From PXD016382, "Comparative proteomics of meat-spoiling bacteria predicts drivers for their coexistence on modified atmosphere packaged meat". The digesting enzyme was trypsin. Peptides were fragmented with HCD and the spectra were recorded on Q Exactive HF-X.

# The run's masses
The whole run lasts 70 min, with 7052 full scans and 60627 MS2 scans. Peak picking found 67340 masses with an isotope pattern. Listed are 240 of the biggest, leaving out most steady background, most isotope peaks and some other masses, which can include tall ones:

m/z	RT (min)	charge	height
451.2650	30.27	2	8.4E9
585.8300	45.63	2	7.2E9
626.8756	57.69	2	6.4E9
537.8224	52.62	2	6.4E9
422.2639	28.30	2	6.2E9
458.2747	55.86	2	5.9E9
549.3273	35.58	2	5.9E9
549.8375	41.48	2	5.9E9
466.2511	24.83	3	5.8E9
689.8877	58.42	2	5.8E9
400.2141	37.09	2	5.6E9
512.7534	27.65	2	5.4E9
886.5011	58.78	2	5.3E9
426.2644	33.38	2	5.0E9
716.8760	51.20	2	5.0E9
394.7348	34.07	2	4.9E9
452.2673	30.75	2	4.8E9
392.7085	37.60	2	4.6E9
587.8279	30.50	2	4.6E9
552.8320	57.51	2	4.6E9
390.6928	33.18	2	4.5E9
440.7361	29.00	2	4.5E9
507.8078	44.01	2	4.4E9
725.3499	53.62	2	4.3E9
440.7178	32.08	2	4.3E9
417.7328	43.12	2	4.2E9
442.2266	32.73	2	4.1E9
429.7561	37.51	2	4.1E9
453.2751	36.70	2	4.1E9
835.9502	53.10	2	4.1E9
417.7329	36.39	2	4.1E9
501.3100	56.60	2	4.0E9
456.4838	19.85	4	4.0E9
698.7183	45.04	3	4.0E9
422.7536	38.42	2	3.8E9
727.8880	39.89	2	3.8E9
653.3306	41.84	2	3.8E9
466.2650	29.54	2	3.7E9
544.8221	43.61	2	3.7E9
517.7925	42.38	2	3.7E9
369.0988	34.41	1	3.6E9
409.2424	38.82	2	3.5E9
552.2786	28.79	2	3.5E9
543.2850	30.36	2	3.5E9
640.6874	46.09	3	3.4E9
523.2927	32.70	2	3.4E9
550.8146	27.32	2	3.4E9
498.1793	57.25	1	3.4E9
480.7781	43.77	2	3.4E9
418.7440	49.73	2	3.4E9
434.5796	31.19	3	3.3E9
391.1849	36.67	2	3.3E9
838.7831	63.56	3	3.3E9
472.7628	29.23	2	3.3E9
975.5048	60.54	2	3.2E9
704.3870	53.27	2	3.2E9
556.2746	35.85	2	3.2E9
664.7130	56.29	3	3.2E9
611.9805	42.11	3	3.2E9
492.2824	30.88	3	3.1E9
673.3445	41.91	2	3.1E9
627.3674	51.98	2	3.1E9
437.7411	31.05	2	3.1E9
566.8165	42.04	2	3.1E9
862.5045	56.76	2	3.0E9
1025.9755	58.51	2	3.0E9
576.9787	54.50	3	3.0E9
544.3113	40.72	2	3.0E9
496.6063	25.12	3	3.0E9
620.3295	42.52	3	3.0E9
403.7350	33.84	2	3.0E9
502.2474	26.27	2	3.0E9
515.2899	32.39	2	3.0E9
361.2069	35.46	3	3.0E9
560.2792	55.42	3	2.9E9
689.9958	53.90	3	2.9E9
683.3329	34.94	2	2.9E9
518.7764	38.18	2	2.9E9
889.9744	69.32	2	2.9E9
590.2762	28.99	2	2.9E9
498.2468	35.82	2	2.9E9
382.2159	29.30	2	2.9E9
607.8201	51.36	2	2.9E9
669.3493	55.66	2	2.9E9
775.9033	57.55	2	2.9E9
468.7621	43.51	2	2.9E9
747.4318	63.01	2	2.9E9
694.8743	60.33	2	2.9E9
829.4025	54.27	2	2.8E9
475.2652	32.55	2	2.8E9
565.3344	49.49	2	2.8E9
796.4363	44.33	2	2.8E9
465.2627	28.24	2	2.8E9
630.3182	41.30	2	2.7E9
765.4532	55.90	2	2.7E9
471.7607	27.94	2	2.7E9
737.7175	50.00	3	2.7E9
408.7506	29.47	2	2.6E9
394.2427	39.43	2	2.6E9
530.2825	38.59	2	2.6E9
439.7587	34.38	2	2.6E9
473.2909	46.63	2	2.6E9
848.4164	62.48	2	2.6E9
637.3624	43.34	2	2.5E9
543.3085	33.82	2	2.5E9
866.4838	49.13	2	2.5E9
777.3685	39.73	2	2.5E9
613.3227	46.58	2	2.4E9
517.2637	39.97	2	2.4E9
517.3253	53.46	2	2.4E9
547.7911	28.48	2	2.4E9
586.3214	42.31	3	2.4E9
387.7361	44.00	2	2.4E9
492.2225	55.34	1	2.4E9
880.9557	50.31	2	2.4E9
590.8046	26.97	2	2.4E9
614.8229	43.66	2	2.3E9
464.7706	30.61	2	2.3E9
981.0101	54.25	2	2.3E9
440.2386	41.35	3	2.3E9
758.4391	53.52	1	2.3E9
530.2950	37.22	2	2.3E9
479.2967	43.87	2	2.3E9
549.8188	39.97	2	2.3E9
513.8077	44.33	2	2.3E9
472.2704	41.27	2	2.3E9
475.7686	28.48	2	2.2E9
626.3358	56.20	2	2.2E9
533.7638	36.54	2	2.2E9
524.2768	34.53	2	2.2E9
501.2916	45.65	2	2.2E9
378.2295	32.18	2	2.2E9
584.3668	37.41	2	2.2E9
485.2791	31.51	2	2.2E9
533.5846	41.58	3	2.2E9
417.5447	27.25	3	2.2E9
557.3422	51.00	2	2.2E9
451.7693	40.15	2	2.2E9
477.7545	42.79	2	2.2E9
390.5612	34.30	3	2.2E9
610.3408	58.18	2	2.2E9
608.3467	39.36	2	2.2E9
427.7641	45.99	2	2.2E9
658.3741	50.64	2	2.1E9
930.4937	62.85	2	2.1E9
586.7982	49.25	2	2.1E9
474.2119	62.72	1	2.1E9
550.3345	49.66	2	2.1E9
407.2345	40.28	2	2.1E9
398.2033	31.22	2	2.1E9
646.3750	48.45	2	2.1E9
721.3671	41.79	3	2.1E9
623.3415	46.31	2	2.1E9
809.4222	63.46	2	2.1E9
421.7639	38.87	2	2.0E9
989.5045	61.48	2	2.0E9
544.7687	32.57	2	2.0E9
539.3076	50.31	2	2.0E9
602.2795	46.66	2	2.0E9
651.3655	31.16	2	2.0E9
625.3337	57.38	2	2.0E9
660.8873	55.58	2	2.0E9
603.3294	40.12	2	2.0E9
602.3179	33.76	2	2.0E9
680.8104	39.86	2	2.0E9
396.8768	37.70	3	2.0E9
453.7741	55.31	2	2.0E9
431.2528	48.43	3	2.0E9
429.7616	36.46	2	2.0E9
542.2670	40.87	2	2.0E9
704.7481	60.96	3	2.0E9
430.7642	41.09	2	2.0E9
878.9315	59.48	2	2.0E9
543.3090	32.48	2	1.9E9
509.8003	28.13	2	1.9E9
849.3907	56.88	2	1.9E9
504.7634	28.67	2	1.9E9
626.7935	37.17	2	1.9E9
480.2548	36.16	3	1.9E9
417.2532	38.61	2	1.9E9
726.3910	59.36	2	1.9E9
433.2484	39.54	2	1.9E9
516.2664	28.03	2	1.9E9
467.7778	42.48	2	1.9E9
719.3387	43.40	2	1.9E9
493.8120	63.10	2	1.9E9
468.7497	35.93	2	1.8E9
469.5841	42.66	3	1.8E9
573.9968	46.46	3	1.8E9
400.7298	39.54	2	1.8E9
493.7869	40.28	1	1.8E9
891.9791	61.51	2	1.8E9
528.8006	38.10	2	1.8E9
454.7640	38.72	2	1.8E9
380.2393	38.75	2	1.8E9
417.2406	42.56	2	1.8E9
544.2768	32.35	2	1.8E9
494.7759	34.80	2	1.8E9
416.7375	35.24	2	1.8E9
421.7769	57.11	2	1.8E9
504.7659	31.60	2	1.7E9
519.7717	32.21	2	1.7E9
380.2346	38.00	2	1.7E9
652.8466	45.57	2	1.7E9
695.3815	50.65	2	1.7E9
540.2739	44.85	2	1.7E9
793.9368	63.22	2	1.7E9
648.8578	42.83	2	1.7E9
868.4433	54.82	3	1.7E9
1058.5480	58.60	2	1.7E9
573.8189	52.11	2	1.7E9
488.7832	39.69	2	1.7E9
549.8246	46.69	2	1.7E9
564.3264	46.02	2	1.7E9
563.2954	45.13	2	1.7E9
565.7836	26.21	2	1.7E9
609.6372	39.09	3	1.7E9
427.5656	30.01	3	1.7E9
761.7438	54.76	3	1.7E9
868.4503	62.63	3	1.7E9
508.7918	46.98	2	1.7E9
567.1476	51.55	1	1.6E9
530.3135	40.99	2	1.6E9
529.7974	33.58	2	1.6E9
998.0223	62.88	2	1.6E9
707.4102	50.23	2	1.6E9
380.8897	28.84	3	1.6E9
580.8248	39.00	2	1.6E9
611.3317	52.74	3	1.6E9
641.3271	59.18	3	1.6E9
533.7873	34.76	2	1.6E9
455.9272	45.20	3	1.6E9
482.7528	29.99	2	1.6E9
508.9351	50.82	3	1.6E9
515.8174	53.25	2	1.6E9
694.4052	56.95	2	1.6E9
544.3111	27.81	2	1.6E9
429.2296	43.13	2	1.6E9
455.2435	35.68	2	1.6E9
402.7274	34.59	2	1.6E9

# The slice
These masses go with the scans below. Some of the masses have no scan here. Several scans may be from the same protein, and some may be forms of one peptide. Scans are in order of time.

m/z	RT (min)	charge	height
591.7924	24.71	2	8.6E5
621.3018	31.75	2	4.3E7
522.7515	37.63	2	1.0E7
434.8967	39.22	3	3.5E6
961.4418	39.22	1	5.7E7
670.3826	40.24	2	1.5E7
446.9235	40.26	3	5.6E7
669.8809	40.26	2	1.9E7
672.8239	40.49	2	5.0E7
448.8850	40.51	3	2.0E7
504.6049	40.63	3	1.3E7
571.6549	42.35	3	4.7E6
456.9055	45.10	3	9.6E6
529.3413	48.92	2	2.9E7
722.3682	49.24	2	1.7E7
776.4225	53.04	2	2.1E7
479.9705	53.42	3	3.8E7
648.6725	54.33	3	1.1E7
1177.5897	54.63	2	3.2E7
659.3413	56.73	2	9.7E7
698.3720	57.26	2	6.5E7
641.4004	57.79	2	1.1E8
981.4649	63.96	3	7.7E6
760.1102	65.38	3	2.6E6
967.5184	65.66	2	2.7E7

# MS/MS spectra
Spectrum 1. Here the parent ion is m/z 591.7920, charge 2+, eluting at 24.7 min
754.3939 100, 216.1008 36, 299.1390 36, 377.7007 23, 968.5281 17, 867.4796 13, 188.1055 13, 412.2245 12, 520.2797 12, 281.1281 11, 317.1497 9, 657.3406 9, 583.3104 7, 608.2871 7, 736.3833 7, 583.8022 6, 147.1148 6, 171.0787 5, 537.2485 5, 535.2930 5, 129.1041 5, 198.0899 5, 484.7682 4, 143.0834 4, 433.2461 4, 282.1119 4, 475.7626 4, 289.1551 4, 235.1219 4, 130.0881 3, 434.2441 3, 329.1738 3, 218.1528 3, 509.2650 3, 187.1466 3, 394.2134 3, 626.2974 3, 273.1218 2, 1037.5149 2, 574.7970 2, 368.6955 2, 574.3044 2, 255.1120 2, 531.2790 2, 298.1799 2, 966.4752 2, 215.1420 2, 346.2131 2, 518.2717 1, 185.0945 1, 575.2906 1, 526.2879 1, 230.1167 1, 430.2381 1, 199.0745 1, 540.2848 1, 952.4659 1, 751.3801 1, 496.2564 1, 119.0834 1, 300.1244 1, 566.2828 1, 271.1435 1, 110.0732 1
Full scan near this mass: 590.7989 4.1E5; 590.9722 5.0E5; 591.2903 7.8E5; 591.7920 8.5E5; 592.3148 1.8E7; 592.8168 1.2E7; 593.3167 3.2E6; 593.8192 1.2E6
Peak assignments: no ion series assigned
Proposed sequence: no peptide assigned

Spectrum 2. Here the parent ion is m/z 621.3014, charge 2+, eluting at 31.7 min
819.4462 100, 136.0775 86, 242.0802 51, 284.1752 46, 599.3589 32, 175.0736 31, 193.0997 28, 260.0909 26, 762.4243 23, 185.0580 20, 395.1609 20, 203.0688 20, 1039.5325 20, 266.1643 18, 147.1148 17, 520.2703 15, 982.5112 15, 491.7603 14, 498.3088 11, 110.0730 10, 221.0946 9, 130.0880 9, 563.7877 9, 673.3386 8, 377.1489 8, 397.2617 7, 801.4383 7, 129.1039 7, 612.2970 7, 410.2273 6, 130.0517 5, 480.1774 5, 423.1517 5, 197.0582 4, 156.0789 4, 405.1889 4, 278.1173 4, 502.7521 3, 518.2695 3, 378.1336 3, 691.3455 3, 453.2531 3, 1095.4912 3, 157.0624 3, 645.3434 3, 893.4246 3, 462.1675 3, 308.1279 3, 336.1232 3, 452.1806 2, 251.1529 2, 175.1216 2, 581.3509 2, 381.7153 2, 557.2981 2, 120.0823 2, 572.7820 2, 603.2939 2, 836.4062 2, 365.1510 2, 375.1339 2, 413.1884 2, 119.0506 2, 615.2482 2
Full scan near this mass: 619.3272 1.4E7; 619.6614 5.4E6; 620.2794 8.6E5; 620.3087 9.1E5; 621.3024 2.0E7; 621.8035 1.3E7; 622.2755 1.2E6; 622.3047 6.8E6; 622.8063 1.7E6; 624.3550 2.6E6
Peak assignments: {"147.11": "y1 +K", "284.18": "y2 +H", "397.26": "y3 +I", "498.31": "y4 +T", "599.36": "y5 +T", "762.42": "y6 +Y", "381.72": "y6^2", "819.45": "y7 +G", "410.23": "y7^2", "982.51": "y8 +Y", "491.76": "y8^2", "1039.53": "y9 +G", "520.27": "y9^2", "563.79": "y10^2 +S", "203.07": "b2 +DS", "260.09": "b3 +G", "423.15": "b4 +Y", "480.18": "b5 +G", "1095.49": "b10", "129.10": "y1-H2O", "130.09": "y1-NH3", "266.16": "y2-H2O", "581.35": "y5-H2O", "801.44": "y7-H2O", "185.06": "b2-H2O", "242.08": "b3-H2O", "462.17": "b5-H2O", "175.07": "a2", "395.16": "a4", "452.18": "a5", "612.30": "parent-H2O^2", "193.10": "int(GY-CO)", "221.09": "int(GY)", "251.15": "int(IH)", "278.12": "int(GYG)", "308.13": "int(SGY)", "365.15": "int(SGYG)", "453.25": "int(TTIH)", "110.07": "H immonium", "136.08": "Y immonium"}
Proposed sequence: DSGYGYTTIHK 99%

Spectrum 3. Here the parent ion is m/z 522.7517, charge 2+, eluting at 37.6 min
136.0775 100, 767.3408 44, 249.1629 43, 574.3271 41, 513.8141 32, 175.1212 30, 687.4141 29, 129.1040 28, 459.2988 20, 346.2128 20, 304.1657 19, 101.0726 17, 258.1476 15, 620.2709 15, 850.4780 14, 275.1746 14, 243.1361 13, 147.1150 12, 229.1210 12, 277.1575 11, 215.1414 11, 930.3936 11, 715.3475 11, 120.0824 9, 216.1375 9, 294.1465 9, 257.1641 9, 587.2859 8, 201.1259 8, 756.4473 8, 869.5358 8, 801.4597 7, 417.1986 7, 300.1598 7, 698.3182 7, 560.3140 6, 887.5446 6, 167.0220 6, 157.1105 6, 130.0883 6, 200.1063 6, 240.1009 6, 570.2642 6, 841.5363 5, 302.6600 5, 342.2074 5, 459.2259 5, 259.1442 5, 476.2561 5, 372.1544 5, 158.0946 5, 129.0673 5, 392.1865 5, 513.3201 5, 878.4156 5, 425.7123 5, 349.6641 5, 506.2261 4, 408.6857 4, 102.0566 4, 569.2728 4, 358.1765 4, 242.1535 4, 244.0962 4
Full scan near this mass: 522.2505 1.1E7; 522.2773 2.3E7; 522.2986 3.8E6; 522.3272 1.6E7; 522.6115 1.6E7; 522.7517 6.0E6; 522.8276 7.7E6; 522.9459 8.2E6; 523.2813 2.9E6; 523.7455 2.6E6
Peak assignments: {"175.12": "y1 +R", "304.17": "y2 +E", "506.23": "y4 +SD", "620.27": "y5 +N", "767.34": "y6 +F", "277.16": "b2 +LY", "157.11": "y1-H2O", "158.09": "y1-NH3", "259.14": "b2-H2O", "249.16": "a2", "102.06": "E immonium", "120.08": "F immonium", "136.08": "Y immonium"}
Proposed sequence: LYFNSDER as its M+1 isotope 99%

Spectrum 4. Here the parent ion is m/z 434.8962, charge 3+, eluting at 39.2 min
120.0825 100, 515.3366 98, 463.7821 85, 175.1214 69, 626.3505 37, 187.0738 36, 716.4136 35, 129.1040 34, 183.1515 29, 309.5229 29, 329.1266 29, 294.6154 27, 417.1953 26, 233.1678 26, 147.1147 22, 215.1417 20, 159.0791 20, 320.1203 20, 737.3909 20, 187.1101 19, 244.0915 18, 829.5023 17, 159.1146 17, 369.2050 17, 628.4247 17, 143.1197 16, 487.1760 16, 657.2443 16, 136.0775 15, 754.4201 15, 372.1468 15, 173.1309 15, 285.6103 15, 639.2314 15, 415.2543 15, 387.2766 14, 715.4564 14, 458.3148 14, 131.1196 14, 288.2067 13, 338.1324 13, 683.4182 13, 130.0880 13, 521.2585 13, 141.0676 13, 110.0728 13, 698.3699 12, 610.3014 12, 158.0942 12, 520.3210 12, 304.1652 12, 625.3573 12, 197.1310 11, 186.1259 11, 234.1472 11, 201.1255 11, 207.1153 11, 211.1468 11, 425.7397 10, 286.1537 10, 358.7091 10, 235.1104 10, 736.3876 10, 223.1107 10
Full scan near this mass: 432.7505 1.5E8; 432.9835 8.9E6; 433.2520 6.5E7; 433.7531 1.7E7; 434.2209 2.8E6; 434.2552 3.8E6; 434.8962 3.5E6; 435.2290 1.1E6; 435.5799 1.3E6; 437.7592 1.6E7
Peak assignments: {"175.12": "y1 +R", "288.21": "y2 +L", "387.28": "y3 +V", "458.31": "y4 +A", "515.34": "y5 +G", "628.42": "y6 +L", "715.46": "y7 +S", "372.15": "b3 +HN(-nh3)H", "487.18": "b4 +D", "244.09": "b4^2", "294.62": "b5^2 +T", "338.13": "b6^2 +S", "158.09": "y1-NH3", "285.61": "b5-H2O^2", "657.24": "b6-H2O", "329.13": "b6-H2O^2", "110.07": "H immonium"}
Proposed sequence: HN(-nh3)HDTSLGAVLR 70%

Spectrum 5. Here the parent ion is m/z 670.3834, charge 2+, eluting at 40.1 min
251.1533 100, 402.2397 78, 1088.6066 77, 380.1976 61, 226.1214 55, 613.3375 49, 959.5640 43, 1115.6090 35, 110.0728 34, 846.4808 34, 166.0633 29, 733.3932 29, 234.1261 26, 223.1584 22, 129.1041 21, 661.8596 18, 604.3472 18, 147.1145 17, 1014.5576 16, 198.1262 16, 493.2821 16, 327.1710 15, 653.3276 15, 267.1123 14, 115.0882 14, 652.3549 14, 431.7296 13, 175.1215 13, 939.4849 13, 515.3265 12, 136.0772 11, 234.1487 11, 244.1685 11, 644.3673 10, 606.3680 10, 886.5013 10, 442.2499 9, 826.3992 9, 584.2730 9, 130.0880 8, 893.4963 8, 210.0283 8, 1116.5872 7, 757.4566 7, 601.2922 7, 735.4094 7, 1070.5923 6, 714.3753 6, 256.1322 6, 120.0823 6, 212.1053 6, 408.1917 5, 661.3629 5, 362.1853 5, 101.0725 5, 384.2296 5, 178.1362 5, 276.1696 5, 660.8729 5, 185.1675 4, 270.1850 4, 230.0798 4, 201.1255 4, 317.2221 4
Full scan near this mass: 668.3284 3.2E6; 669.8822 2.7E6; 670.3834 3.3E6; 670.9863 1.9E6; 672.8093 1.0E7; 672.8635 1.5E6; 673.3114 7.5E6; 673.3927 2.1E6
Peak assignments: {"175.12": "y1 +R", "276.17": "y2 +T", "604.35": "y5 +TVQ", "733.39": "y6 +E", "846.48": "y7 +L", "959.56": "y8 +L", "1088.61": "y9 +E", "613.34": "y10^2 +H", "251.15": "b2 +LH", "380.20": "b3 +E", "493.28": "b4 +L", "606.37": "b5 +L", "735.41": "b6 +E", "1070.59": "y9-H2O", "362.19": "b3-H2O", "223.16": "a2", "660.87": "parent-H2O^2", "661.36": "parent-NH3^2", "201.13": "int(TV)", "267.11": "int(HE)", "101.07": "Q immonium", "110.07": "H immonium", "661.86": "parent-NH3^2+i"}
Proposed sequence: LHELLETVQTR as its M+1 isotope 99%

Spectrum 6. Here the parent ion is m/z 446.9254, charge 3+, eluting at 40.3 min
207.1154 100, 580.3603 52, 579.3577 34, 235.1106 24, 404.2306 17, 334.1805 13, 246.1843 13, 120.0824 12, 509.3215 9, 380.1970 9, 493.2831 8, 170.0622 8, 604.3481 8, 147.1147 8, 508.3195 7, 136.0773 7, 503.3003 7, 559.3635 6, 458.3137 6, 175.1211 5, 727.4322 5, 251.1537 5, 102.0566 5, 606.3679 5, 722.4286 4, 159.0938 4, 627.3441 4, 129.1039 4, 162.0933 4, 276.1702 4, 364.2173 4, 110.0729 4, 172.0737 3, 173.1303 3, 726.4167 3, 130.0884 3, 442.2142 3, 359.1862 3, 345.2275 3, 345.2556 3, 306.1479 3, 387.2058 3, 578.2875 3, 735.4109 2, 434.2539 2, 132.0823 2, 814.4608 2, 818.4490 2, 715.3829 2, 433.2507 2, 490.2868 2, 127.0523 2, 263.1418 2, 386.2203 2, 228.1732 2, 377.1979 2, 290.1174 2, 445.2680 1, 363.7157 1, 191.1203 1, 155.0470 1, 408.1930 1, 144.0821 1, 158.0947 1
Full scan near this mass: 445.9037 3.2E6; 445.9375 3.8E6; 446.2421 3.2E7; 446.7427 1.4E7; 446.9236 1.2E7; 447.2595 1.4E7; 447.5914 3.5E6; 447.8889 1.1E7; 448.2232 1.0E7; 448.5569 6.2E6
Peak assignments: {"175.12": "y1 +R", "276.17": "y2 +T", "404.23": "y3 +Q", "503.30": "y4 +V", "604.35": "y5 +T", "251.15": "b2 +LH", "380.20": "b3 +E", "493.28": "b4 +L", "606.37": "b5 +L", "735.41": "b6 +E", "158.09": "y1-NH3", "386.22": "y3-H2O", "387.21": "y3-NH3", "715.38": "y6-H2O", "818.45": "b7-H2O", "102.06": "E immonium", "110.07": "H immonium"}
Proposed sequence: LHELLETVQTR 99%
Likely interfering peptide: GNYTLGIR (2+, m/z 447.25): b2 172.07, y3 345.23, y4 458.31, y5 559.36, y6 722.43

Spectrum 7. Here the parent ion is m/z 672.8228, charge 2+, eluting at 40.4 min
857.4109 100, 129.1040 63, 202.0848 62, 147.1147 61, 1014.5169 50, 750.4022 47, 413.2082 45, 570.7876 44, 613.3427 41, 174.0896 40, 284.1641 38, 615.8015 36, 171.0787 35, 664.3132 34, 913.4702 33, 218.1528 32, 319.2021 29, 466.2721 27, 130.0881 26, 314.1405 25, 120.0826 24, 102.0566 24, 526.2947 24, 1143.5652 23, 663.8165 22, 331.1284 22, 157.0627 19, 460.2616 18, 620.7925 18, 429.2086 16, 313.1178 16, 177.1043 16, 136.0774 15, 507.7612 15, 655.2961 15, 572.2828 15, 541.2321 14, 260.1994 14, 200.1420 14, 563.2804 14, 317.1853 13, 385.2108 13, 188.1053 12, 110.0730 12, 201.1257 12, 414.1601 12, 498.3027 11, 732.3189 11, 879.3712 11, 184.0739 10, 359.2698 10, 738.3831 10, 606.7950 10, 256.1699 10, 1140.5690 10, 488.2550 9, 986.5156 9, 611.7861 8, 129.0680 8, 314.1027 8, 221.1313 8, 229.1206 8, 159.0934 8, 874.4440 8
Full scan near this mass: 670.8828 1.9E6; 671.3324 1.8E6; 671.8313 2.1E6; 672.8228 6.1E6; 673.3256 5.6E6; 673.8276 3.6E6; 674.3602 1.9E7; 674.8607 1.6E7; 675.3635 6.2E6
Peak assignments: {"147.11": "y1 +K", "218.15": "y2 +A", "319.20": "y3 +T", "466.27": "y4 +F", "613.34": "y5 +F", "750.40": "y6 +H", "913.47": "y7 +Y", "1014.52": "y8 +T", "507.76": "y8^2", "1143.57": "y9 +E", "572.28": "y9^2", "615.80": "y10^2 +S", "202.08": "b2 +NS", "331.13": "b3 +E", "879.37": "b7", "129.10": "y1-H2O", "130.09": "y1-NH3", "200.14": "y2-H2O", "201.13": "y2-NH3", "563.28": "y9-H2O^2", "606.80": "y10-H2O^2", "184.07": "b2-H2O", "313.12": "b3-H2O", "314.10": "b3-NH3", "174.09": "a2", "663.82": "parent-H2O^2", "664.31": "parent-NH3^2", "102.06": "E immonium", "110.07": "H immonium", "120.08": "F immonium", "136.08": "Y immonium"}
Proposed sequence: NSETYHFFTAK 99%

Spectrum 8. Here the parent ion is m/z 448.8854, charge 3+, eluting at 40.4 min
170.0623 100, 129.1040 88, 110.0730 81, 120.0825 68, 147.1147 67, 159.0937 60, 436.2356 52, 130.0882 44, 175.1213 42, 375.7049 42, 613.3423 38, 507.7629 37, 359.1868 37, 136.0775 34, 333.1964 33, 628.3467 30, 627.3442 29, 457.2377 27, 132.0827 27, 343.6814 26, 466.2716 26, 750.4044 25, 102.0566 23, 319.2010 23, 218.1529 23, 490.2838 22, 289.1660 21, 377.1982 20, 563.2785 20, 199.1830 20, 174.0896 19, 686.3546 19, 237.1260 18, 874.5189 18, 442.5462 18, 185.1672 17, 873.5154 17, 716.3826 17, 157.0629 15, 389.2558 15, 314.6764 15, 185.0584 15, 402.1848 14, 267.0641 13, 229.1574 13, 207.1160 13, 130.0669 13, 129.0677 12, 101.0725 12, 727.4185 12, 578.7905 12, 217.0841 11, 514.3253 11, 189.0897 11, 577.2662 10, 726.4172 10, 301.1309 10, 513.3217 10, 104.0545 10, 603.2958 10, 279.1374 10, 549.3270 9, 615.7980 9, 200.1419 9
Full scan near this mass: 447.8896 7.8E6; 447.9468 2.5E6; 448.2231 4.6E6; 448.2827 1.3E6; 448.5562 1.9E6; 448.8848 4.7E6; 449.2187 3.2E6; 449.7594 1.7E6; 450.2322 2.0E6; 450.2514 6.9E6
Same neutral mass as scan 7, at another charge and at about the same time. Shared peaks include scan 7's y1, y2, y3, y4, y5, y6, y8^2 and y10^2.
Peak assignments: {"147.11": "y1 +K", "218.15": "y2 +A", "319.20": "y3 +T", "466.27": "y4 +F", "613.34": "y5 +F", "750.40": "y6 +H", "375.70": "y6^2", "457.24": "y7^2 +Y", "507.76": "y8^2 +T", "615.80": "y10^2 +SE", "129.10": "y1-H2O", "130.09": "y1-NH3", "200.14": "y2-H2O", "563.28": "y9-H2O^2", "185.06": "b2-NH3", "174.09": "a2", "402.18": "int(TYH)", "102.06": "E immonium", "110.07": "H immonium", "120.08": "F immonium", "136.08": "Y immonium"}
Proposed sequence: NSETYHFFTAK 99%

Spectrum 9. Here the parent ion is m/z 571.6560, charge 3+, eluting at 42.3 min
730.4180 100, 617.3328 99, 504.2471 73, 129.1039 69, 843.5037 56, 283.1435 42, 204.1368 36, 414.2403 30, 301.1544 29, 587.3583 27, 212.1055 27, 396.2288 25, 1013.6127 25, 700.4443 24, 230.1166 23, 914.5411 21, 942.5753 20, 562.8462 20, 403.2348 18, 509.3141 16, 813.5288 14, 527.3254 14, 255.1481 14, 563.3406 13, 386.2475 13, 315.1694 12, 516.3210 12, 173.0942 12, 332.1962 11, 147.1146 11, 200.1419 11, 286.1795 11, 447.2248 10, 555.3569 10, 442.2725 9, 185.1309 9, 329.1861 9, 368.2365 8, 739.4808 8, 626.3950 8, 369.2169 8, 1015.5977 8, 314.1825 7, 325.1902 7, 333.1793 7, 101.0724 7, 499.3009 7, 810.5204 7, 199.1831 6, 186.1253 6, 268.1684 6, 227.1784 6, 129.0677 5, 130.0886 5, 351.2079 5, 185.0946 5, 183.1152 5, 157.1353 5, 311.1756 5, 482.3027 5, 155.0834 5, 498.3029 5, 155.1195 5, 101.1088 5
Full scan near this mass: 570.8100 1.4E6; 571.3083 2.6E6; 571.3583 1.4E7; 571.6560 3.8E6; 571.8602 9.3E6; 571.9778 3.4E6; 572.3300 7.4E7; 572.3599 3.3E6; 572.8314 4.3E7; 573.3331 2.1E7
Peak assignments: no ion series assigned
Proposed sequence: none found

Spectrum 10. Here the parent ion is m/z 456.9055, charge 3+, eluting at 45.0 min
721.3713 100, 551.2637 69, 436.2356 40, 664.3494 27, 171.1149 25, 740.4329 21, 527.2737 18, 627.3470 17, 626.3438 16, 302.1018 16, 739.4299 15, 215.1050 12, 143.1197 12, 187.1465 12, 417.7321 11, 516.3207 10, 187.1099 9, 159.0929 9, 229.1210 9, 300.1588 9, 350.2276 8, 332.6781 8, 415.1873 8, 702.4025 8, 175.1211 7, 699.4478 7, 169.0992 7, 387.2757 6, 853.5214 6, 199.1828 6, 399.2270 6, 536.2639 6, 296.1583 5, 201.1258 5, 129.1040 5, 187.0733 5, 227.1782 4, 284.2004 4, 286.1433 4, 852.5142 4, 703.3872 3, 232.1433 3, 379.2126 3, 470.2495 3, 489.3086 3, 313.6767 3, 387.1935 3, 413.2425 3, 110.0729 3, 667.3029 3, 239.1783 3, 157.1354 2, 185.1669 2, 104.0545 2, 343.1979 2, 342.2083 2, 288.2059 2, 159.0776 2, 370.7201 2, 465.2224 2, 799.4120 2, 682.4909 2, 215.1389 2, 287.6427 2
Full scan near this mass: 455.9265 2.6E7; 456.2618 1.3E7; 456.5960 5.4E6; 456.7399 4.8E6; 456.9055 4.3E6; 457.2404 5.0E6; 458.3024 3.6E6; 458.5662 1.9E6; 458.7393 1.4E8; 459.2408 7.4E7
Peak assignments: {"175.12": "y1 +R", "288.21": "y2 +L", "387.28": "y3 +V", "516.32": "y4 +E", "702.40": "y5 +W", "465.22": "b4", "536.26": "b5 +A", "667.30": "b6 +M", "104.05": "M immonium", "110.07": "H immonium", "159.09": "W immonium"}
Proposed sequence: AQHQAMWEVLR 90%
Likely interfering peptide: VDADLIIVGAHSR (3+, m/z 455.93): b2 215.11, b3 286.14, y4 470.25, y5 527.27, y6 626.34, y7 739.43, y8 852.51

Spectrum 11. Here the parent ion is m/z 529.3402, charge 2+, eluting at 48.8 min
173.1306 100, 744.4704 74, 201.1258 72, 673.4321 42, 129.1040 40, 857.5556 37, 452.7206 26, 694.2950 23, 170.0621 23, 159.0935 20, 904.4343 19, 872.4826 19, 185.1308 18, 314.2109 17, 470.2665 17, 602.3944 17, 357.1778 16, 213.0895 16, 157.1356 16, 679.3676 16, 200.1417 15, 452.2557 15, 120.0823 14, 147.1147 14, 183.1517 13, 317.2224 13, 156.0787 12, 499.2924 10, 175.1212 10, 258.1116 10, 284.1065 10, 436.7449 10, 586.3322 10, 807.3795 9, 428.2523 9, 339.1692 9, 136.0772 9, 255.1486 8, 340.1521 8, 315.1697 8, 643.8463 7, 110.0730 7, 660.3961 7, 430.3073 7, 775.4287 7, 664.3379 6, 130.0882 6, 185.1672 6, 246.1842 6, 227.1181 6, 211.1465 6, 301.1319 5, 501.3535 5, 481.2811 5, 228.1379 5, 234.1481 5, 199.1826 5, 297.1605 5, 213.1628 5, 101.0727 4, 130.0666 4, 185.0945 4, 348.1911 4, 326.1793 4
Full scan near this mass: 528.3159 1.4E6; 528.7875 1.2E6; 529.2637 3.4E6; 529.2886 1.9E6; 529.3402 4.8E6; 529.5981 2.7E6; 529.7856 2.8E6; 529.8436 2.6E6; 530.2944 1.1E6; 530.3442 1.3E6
Peak assignments: {"147.11": "y1 +K", "246.18": "y2 +V", "317.22": "y3 +A", "430.31": "y4 +I", "602.39": "y6 +TA", "673.43": "y7 +A", "744.47": "y8 +A", "857.56": "y9 +I", "201.13": "b2 +SL", "314.21": "b3 +I", "129.10": "y1-H2O", "130.09": "y1-NH3", "173.13": "a2", "157.14": "int(IA-CO)", "185.13": "int(IA)", "315.17": "int(AATA)"}
Proposed sequence: SLIAATAIAVK 99%

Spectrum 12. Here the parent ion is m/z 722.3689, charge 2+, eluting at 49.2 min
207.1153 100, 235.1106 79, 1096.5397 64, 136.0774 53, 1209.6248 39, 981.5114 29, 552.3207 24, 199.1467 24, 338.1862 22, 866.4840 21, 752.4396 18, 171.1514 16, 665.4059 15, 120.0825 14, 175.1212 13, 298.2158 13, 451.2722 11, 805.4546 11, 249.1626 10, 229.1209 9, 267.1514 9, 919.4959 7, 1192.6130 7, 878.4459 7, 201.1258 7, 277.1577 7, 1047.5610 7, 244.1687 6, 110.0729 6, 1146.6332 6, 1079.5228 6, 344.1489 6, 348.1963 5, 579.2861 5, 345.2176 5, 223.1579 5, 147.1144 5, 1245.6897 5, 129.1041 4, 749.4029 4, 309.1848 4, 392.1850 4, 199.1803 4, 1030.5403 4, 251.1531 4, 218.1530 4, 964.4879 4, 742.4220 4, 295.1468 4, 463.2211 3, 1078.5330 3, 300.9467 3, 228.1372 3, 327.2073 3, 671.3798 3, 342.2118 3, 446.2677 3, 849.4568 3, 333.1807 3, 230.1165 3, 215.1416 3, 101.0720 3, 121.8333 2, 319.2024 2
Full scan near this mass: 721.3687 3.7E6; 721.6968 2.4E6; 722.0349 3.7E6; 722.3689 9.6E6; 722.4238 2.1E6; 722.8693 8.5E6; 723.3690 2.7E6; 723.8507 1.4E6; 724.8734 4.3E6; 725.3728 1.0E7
Peak assignments: {"175.12": "y1 +R", "338.19": "y2 +Y", "451.27": "y3 +I", "552.32": "y4 +T", "665.41": "y5 +L", "752.44": "y6 +S", "866.48": "y7 +N", "981.51": "y8 +D", "1096.54": "y9 +D", "1209.62": "y10 +L", "235.11": "b2 +AY", "348.20": "b3 +L", "463.22": "b4 +D", "849.46": "y7-NH3", "964.49": "y8-NH3", "1078.53": "y9-H2O", "1079.52": "y9-NH3", "207.12": "a2", "201.13": "int(SL)", "215.14": "int(LT)", "229.12": "int(LD)", "249.16": "int(YL-CO)", "277.16": "int(YL)", "344.15": "int(LDD)", "392.19": "int(YLD)", "136.08": "Y immonium"}
Proposed sequence: AYLDDNSLTIYR 99%
Likely interfering peptide: VVVVQNPEFLTAK (2+, m/z 722.42): y1 147.11, b2 199.15, y2 218.15, b3 298.22, y3 319.20, y7 805.45, y8 919.50, y9 1047.56, y10 1146.63

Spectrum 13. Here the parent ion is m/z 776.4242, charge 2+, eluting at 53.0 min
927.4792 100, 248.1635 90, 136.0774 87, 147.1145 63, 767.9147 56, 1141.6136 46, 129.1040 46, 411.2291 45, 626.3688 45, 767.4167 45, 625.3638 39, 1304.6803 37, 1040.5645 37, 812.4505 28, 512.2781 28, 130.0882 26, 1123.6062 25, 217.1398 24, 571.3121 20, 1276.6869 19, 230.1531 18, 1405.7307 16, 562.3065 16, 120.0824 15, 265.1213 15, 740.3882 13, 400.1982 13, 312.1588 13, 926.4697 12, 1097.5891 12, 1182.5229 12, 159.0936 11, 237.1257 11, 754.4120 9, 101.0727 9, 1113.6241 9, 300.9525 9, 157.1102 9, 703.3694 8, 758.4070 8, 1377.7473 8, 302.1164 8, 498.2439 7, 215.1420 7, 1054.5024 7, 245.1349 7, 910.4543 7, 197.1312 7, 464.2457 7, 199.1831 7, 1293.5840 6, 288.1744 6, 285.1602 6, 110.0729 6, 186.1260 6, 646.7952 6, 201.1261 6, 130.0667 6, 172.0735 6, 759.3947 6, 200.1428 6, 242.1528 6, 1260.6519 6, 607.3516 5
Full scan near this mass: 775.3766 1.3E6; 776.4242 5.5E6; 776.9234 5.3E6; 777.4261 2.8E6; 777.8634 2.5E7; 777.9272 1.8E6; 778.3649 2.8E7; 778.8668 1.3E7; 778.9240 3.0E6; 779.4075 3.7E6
Peak assignments: {"147.11": "y1 +K", "248.16": "y2 +T", "411.23": "y3 +Y", "512.28": "y4 +T", "625.36": "y5 +L", "740.39": "y6 +D", "926.47": "y7 +W", "400.20": "b3 +RNE", "626.37": "b5 +LL", "812.45": "b6 +W", "927.48": "b7 +D", "464.25": "b7^2", "1040.56": "b8 +L", "1141.61": "b9 +T", "571.31": "b9^2", "1304.68": "b10 +Y", "1405.73": "b11 +T", "703.37": "b11^2", "129.10": "y1-H2O", "130.09": "y1-NH3", "230.15": "y2-H2O", "607.35": "y5-H2O", "910.45": "b7-NH3", "1123.61": "b9-H2O", "562.31": "b9-H2O^2", "1113.62": "a9", "1276.69": "a10", "767.42": "parent-H2O^2", "767.91": "parent-NH3^2", "197.13": "int(LT-H2O)", "215.14": "int(LT)", "237.13": "int(TY-CO)", "265.12": "int(TY)", "302.12": "int(WD)", "136.08": "Y immonium", "159.09": "W immonium"}
Proposed sequence: RNELLWDLTYTK 99%

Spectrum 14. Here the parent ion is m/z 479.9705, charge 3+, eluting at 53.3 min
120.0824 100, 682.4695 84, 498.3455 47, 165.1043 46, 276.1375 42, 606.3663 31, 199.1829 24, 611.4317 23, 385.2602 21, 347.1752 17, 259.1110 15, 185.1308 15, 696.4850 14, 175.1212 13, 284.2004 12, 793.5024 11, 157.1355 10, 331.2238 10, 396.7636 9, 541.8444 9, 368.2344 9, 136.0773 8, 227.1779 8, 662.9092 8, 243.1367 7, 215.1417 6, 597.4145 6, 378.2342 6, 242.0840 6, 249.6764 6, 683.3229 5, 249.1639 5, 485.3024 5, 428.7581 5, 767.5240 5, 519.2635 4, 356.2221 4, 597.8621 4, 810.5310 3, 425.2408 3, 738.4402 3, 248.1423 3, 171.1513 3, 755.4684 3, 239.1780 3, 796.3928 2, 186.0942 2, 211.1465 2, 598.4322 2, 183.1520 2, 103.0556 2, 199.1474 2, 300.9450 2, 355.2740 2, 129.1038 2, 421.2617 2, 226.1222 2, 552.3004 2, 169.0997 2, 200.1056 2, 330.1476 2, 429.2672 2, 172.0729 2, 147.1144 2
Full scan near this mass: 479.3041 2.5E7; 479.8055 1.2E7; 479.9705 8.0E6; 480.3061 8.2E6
Peak assignments: {"175.12": "y1 +R", "331.22": "y2 +R", "755.47": "y6", "378.23": "y6^2", "428.76": "y7^2 +T", "485.30": "y8^2 +I", "541.84": "y9^2 +L", "606.37": "y10^2 +E", "662.91": "y11^2 +I", "227.18": "b2 +II", "356.22": "b3 +E", "738.44": "y6-NH3", "199.18": "a2"}
Proposed sequence: IIELITPIVDRR 99%
Likely interfering peptide: FQAILPLR (2+, m/z 479.30): b2 276.14, b3 347.18, y3 385.26, y4 498.35, y5 611.43, y6 682.47, y7 810.53

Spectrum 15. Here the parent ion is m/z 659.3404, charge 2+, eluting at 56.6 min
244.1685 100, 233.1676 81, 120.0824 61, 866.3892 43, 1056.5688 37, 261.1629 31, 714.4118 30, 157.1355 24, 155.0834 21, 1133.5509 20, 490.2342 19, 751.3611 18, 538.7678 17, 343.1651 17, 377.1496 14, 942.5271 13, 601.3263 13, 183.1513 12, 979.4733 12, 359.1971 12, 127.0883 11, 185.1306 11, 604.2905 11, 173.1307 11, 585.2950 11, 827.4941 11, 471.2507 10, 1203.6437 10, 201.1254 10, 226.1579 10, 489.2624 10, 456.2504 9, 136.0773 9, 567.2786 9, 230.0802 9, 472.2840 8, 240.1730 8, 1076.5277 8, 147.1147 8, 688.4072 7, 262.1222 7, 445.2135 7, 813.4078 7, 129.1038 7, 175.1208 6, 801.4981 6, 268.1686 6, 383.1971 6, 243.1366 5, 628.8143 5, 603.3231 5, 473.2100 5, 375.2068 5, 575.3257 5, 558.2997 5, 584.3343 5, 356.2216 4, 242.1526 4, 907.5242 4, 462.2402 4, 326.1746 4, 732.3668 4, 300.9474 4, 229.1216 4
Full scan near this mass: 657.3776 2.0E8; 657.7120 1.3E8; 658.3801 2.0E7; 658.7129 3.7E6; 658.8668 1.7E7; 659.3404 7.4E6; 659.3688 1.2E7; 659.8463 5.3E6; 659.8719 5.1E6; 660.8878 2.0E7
Peak assignments: {"175.12": "y1 +R", "489.26": "y3 +QW", "604.29": "y4 +D", "751.36": "y5 +F", "866.39": "y6 +D", "979.47": "y7 +I", "1076.53": "y8 +P", "538.77": "y8^2", "1133.55": "y9 +G", "567.28": "y9^2", "185.13": "b2 +AL", "242.15": "b3 +G", "471.25": "y3-H2O", "157.14": "a2", "268.17": "int(LGP)", "326.17": "int(PID)", "383.20": "int(GPID)", "120.08": "F immonium"}
Proposed sequence: ALGPIDFDQWR 99%
Likely interfering peptide: IFNDILEIDPK (2+, m/z 658.87): y1 147.11, y2 244.17, b2 261.16, y3 359.20, b3 375.21, y4 472.28, b4 490.23, y5 601.33, b5 603.32, y6 714.41, y7 827.49, y8 942.53, y9 1056.57, y10 1203.64

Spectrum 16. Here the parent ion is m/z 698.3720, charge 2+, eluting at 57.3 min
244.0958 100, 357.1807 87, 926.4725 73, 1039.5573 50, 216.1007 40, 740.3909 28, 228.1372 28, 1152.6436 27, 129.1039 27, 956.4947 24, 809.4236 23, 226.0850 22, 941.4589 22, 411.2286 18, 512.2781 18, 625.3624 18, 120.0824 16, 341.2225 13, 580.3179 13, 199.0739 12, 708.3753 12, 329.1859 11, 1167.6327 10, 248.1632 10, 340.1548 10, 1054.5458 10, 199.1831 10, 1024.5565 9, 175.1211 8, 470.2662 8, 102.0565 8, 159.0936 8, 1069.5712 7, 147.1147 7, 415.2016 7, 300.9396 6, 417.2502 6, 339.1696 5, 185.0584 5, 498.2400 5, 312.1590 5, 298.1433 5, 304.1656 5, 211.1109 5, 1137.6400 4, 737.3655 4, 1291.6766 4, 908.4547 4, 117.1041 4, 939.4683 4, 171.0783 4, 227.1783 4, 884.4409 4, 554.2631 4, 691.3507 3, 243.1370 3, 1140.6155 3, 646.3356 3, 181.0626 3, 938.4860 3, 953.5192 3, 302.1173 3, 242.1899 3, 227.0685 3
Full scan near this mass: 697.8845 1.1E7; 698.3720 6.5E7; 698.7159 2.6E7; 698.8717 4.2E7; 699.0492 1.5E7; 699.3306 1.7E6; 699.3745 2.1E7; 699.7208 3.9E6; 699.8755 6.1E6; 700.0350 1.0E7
Compared with scan 13, the neutral mass is about 156.10 Da lighter. Recurring here: scan 13's y1, y2, y3, y4, y5, y6 and y7. Shifted by that mass: that scan's b3 to 244.10 (b2 here), b5 to 470.27 (b4 here).
Peak assignments: {"147.11": "y1 +K", "248.16": "y2 +T", "411.23": "y3 +Y", "512.28": "y4 +T", "625.36": "y5 +L", "740.39": "y6 +D", "926.47": "y7 +W", "1039.56": "y8 +L", "1152.64": "y9 +L", "244.10": "b2 +NE", "357.18": "b3 +L", "470.27": "b4 +L", "129.10": "y1-H2O", "908.45": "y7-H2O", "226.09": "b2-H2O", "227.07": "b2-NH3", "339.17": "b3-H2O", "340.15": "b3-NH3", "216.10": "a2", "329.19": "a3", "199.18": "int(LL-CO)", "227.18": "int(LL)", "243.14": "int(EL)", "302.12": "int(WD)", "415.20": "int(LWD)", "102.06": "E immonium", "159.09": "W immonium"}
Proposed sequence: NELLWDLTYTK 99%
Likely interfering peptide: IKPDNNLSAALFTQYLER (3+, m/z 698.38): y1 175.12, b2 242.19, y2 304.17, y3 417.25, y4 580.32, y5 708.38, y6 809.42, b9 953.52, y7 956.49, b10 1024.56, b11 1137.64, y9 1140.62

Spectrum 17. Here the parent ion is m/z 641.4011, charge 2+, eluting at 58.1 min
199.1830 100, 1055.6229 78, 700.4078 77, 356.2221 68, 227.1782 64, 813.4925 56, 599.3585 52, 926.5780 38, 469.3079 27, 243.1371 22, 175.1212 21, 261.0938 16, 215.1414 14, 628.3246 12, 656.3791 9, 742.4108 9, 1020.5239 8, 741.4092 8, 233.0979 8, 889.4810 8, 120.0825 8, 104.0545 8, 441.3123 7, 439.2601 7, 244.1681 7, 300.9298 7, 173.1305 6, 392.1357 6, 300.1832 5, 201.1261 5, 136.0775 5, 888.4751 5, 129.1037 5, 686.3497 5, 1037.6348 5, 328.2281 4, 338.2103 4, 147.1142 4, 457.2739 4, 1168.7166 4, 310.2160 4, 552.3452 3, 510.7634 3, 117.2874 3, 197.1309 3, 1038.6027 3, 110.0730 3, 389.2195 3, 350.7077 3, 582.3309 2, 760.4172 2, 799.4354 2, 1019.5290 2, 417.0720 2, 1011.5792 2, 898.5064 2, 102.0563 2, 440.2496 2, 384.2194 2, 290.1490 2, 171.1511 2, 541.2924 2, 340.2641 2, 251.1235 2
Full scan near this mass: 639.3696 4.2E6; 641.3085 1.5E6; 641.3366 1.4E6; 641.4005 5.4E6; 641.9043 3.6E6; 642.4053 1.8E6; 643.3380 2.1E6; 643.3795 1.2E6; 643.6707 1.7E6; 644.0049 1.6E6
Against scan 14, this peptide measures about 156.10 Da lighter. The peaks in common include that scan's b2, b3 and y1. Shifted by that mass, divided by the ion's charge: that scan's y6 to 599.36 (y5 here), y6^2 to 300.18 (y5^2 here), y7^2 to 350.71 (y6^2 here).
Peak assignments: {"175.12": "y1 +R", "290.15": "y2 +D", "389.22": "y3 +V", "599.36": "y5 +PI", "300.18": "y5^2", "700.41": "y6 +T", "350.71": "y6^2", "813.49": "y7 +I", "926.58": "y8 +L", "1055.62": "y9 +E", "1168.72": "y10 +I", "227.18": "b2 +II", "356.22": "b3 +E", "469.31": "b4 +L", "582.33": "y5-NH3", "1038.60": "y9-NH3", "338.21": "b3-H2O", "199.18": "a2", "328.23": "a3", "441.31": "a4", "197.13": "int(IT-H2O)", "215.14": "int(IT)", "243.14": "int(IE)", "310.22": "int(PIV)", "457.27": "int(ELIT)", "102.06": "E immonium"}
Proposed sequence: IIELITPIVDR 99%

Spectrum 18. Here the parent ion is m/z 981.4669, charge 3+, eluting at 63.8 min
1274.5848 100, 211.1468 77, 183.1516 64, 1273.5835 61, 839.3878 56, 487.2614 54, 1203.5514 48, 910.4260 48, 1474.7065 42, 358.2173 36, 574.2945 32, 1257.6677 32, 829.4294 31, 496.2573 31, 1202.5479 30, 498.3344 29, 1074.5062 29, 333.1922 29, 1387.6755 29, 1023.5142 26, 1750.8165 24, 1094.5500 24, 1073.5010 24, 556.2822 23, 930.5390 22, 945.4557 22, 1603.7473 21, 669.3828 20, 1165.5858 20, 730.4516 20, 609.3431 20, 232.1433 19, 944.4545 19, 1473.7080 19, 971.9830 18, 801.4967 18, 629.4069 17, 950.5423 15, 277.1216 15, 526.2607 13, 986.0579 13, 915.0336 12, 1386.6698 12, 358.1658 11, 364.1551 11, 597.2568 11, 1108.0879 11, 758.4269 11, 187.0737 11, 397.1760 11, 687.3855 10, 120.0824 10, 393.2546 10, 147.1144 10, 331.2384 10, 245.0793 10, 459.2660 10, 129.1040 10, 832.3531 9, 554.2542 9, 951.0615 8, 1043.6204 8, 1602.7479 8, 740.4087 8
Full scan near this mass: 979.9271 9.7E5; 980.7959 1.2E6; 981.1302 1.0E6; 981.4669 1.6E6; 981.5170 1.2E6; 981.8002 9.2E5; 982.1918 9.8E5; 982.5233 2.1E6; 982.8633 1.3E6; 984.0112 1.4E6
Peak assignments: no ion series assigned
Proposed sequence: unidentified

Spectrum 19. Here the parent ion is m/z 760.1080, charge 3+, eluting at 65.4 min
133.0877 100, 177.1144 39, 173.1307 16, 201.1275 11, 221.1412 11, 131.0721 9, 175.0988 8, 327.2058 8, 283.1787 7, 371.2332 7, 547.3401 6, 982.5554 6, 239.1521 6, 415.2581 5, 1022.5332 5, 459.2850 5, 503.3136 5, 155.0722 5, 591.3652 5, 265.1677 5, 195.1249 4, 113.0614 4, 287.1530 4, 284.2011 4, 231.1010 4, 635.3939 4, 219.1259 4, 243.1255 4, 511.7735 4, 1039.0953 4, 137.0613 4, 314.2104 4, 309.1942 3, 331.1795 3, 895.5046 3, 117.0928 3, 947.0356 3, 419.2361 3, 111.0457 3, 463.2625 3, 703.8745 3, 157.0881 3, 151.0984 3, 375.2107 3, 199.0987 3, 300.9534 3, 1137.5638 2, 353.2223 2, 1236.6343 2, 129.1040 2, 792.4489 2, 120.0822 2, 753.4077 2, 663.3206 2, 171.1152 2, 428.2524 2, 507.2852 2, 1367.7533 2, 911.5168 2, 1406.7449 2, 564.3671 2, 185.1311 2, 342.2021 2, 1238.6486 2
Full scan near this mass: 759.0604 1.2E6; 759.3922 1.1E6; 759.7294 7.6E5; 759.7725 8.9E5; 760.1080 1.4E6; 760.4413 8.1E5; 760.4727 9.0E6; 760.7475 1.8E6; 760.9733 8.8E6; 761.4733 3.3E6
Peak assignments: {"895.50": "y7", "1238.65": "y10 +DDL", "911.52": "y16^2", "947.04": "y17^2 +A", "982.56": "y18^2 +A", "1039.10": "y19^2 +I", "201.13": "b2 +SL", "314.21": "b3 +I", "129.10": "y1-H2O", "309.19": "y5-H2O^2", "173.13": "a2", "120.08": "F immonium"}
Proposed sequence: SLIAATAIAVKDDLPYFLVEK as its M+1 isotope 90%

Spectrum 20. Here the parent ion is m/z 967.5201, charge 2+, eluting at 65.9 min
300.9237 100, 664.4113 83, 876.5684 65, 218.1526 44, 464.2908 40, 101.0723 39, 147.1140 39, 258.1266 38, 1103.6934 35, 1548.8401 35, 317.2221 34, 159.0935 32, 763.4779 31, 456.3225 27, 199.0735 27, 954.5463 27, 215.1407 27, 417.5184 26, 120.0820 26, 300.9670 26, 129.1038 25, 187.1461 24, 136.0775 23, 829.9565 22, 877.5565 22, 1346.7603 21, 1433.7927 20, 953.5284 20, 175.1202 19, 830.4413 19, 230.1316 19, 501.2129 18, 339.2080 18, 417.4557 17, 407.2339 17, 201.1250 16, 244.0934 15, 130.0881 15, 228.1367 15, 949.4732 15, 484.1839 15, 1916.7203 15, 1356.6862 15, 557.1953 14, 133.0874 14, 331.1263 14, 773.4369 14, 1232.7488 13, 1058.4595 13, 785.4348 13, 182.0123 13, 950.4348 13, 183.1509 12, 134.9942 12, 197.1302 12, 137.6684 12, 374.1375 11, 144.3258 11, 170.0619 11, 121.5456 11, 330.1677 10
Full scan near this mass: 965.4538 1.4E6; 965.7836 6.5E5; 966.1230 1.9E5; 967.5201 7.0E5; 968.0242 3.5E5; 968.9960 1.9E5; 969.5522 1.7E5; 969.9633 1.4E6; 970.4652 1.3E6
Peak assignments: {"147.11": "y1 +K", "218.15": "y2 +A", "317.22": "y3 +V", "464.29": "y4 +F", "664.41": "y6 +SL", "763.48": "y7 +V", "876.57": "y8 +L", "1103.69": "y10 +NI", "1232.75": "y11 +E", "1346.76": "y12 +N", "1433.79": "y13 +S", "1548.84": "y14 +D", "258.13": "b2 +WA", "501.21": "b4 +QD", "1058.46": "b9", "129.10": "y1-H2O", "130.09": "y1-NH3", "201.13": "y2-NH3", "829.96": "y15-H2O^2", "830.44": "y15-NH3^2", "484.18": "b4-NH3", "230.13": "a2", "228.14": "int(NI)", "244.09": "int(QD)", "331.13": "int(QDS)", "101.07": "Q immonium", "120.08": "F immonium", "159.09": "W immonium"}
Proposed sequence: WAQDSNENILVSLFVAK 99%

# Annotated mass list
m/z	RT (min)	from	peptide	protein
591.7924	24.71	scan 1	no label	-
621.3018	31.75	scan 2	DSGYGYTTIHK	Transcriptional regulator (A0AB35G0T2)
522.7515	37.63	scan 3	LYFNSDER as its M+1 isotope	Transcriptional regulator (A0AB35G0T2)
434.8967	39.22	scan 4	HN(-nh3)HDTSLGAVLR (uncertain)	Uncharacterized protein (A0AB35FXM3), if the peptide is right
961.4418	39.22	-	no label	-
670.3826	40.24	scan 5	LHELLETVQTR as its M+1 isotope	Uncharacterized protein (A0AB35FXM3)
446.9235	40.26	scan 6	LHELLETVQTR	Uncharacterized protein (A0AB35FXM3)
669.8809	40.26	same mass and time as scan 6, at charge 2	LHELLETVQTR	Uncharacterized protein (A0AB35FXM3)
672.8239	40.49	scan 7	NSETYHFFTAK	Uncharacterized protein (A0AB35FXM3)
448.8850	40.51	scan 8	NSETYHFFTAK	Uncharacterized protein (A0AB35FXM3)
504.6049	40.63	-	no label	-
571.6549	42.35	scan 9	no label	-
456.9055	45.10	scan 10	AQHQAMWEVLR	Transcriptional regulator (A0AB35G0T2)
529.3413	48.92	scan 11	SLIAATAIAVK	Uncharacterized protein (A0AB35FXM3)
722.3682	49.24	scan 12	AYLDDNSLTIYR	Transcriptional regulator (A0AB35G0T2)
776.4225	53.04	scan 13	RNELLWDLTYTK	rimP
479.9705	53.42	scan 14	IIELITPIVDRR	rimP
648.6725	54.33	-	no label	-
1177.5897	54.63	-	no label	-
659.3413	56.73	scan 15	ALGPIDFDQWR	Uncharacterized protein (A0AB35FXM3)
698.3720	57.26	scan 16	NELLWDLTYTK	rimP
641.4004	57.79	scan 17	IIELITPIVDR	rimP
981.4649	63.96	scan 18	no label	-
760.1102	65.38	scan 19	SLIAATAIAVKDDLPYFLVEK as its M+1 isotope	Uncharacterized protein (A0AB35FXM3)
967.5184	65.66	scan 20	WAQDSNENILVSLFVAK	rimP

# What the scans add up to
- Scans 2, 3, 10 and 12: 4 peptides of Transcriptional regulator (KII88_08535, A0AB35G0T2). These scans cover residues 7-18, 22-32, 55-65 and 70-77 of its 77 residues.
- Scans 5, 6, 7, 8, 11, 15 and 19: 5 peptides of Uncharacterized protein (KII88_01555, A0AB35FXM3). These scans cover residues 2-33, 52-62 and 105-115 of its 122 residues. Scan 4 may belong here too.
- Scans 13, 14, 16, 17 and 20: 5 peptides of Ribosome maturation factor RimP (rimP, A0AB35FWU1). These scans cover residues 9-31 and 99-115 of its 158 residues.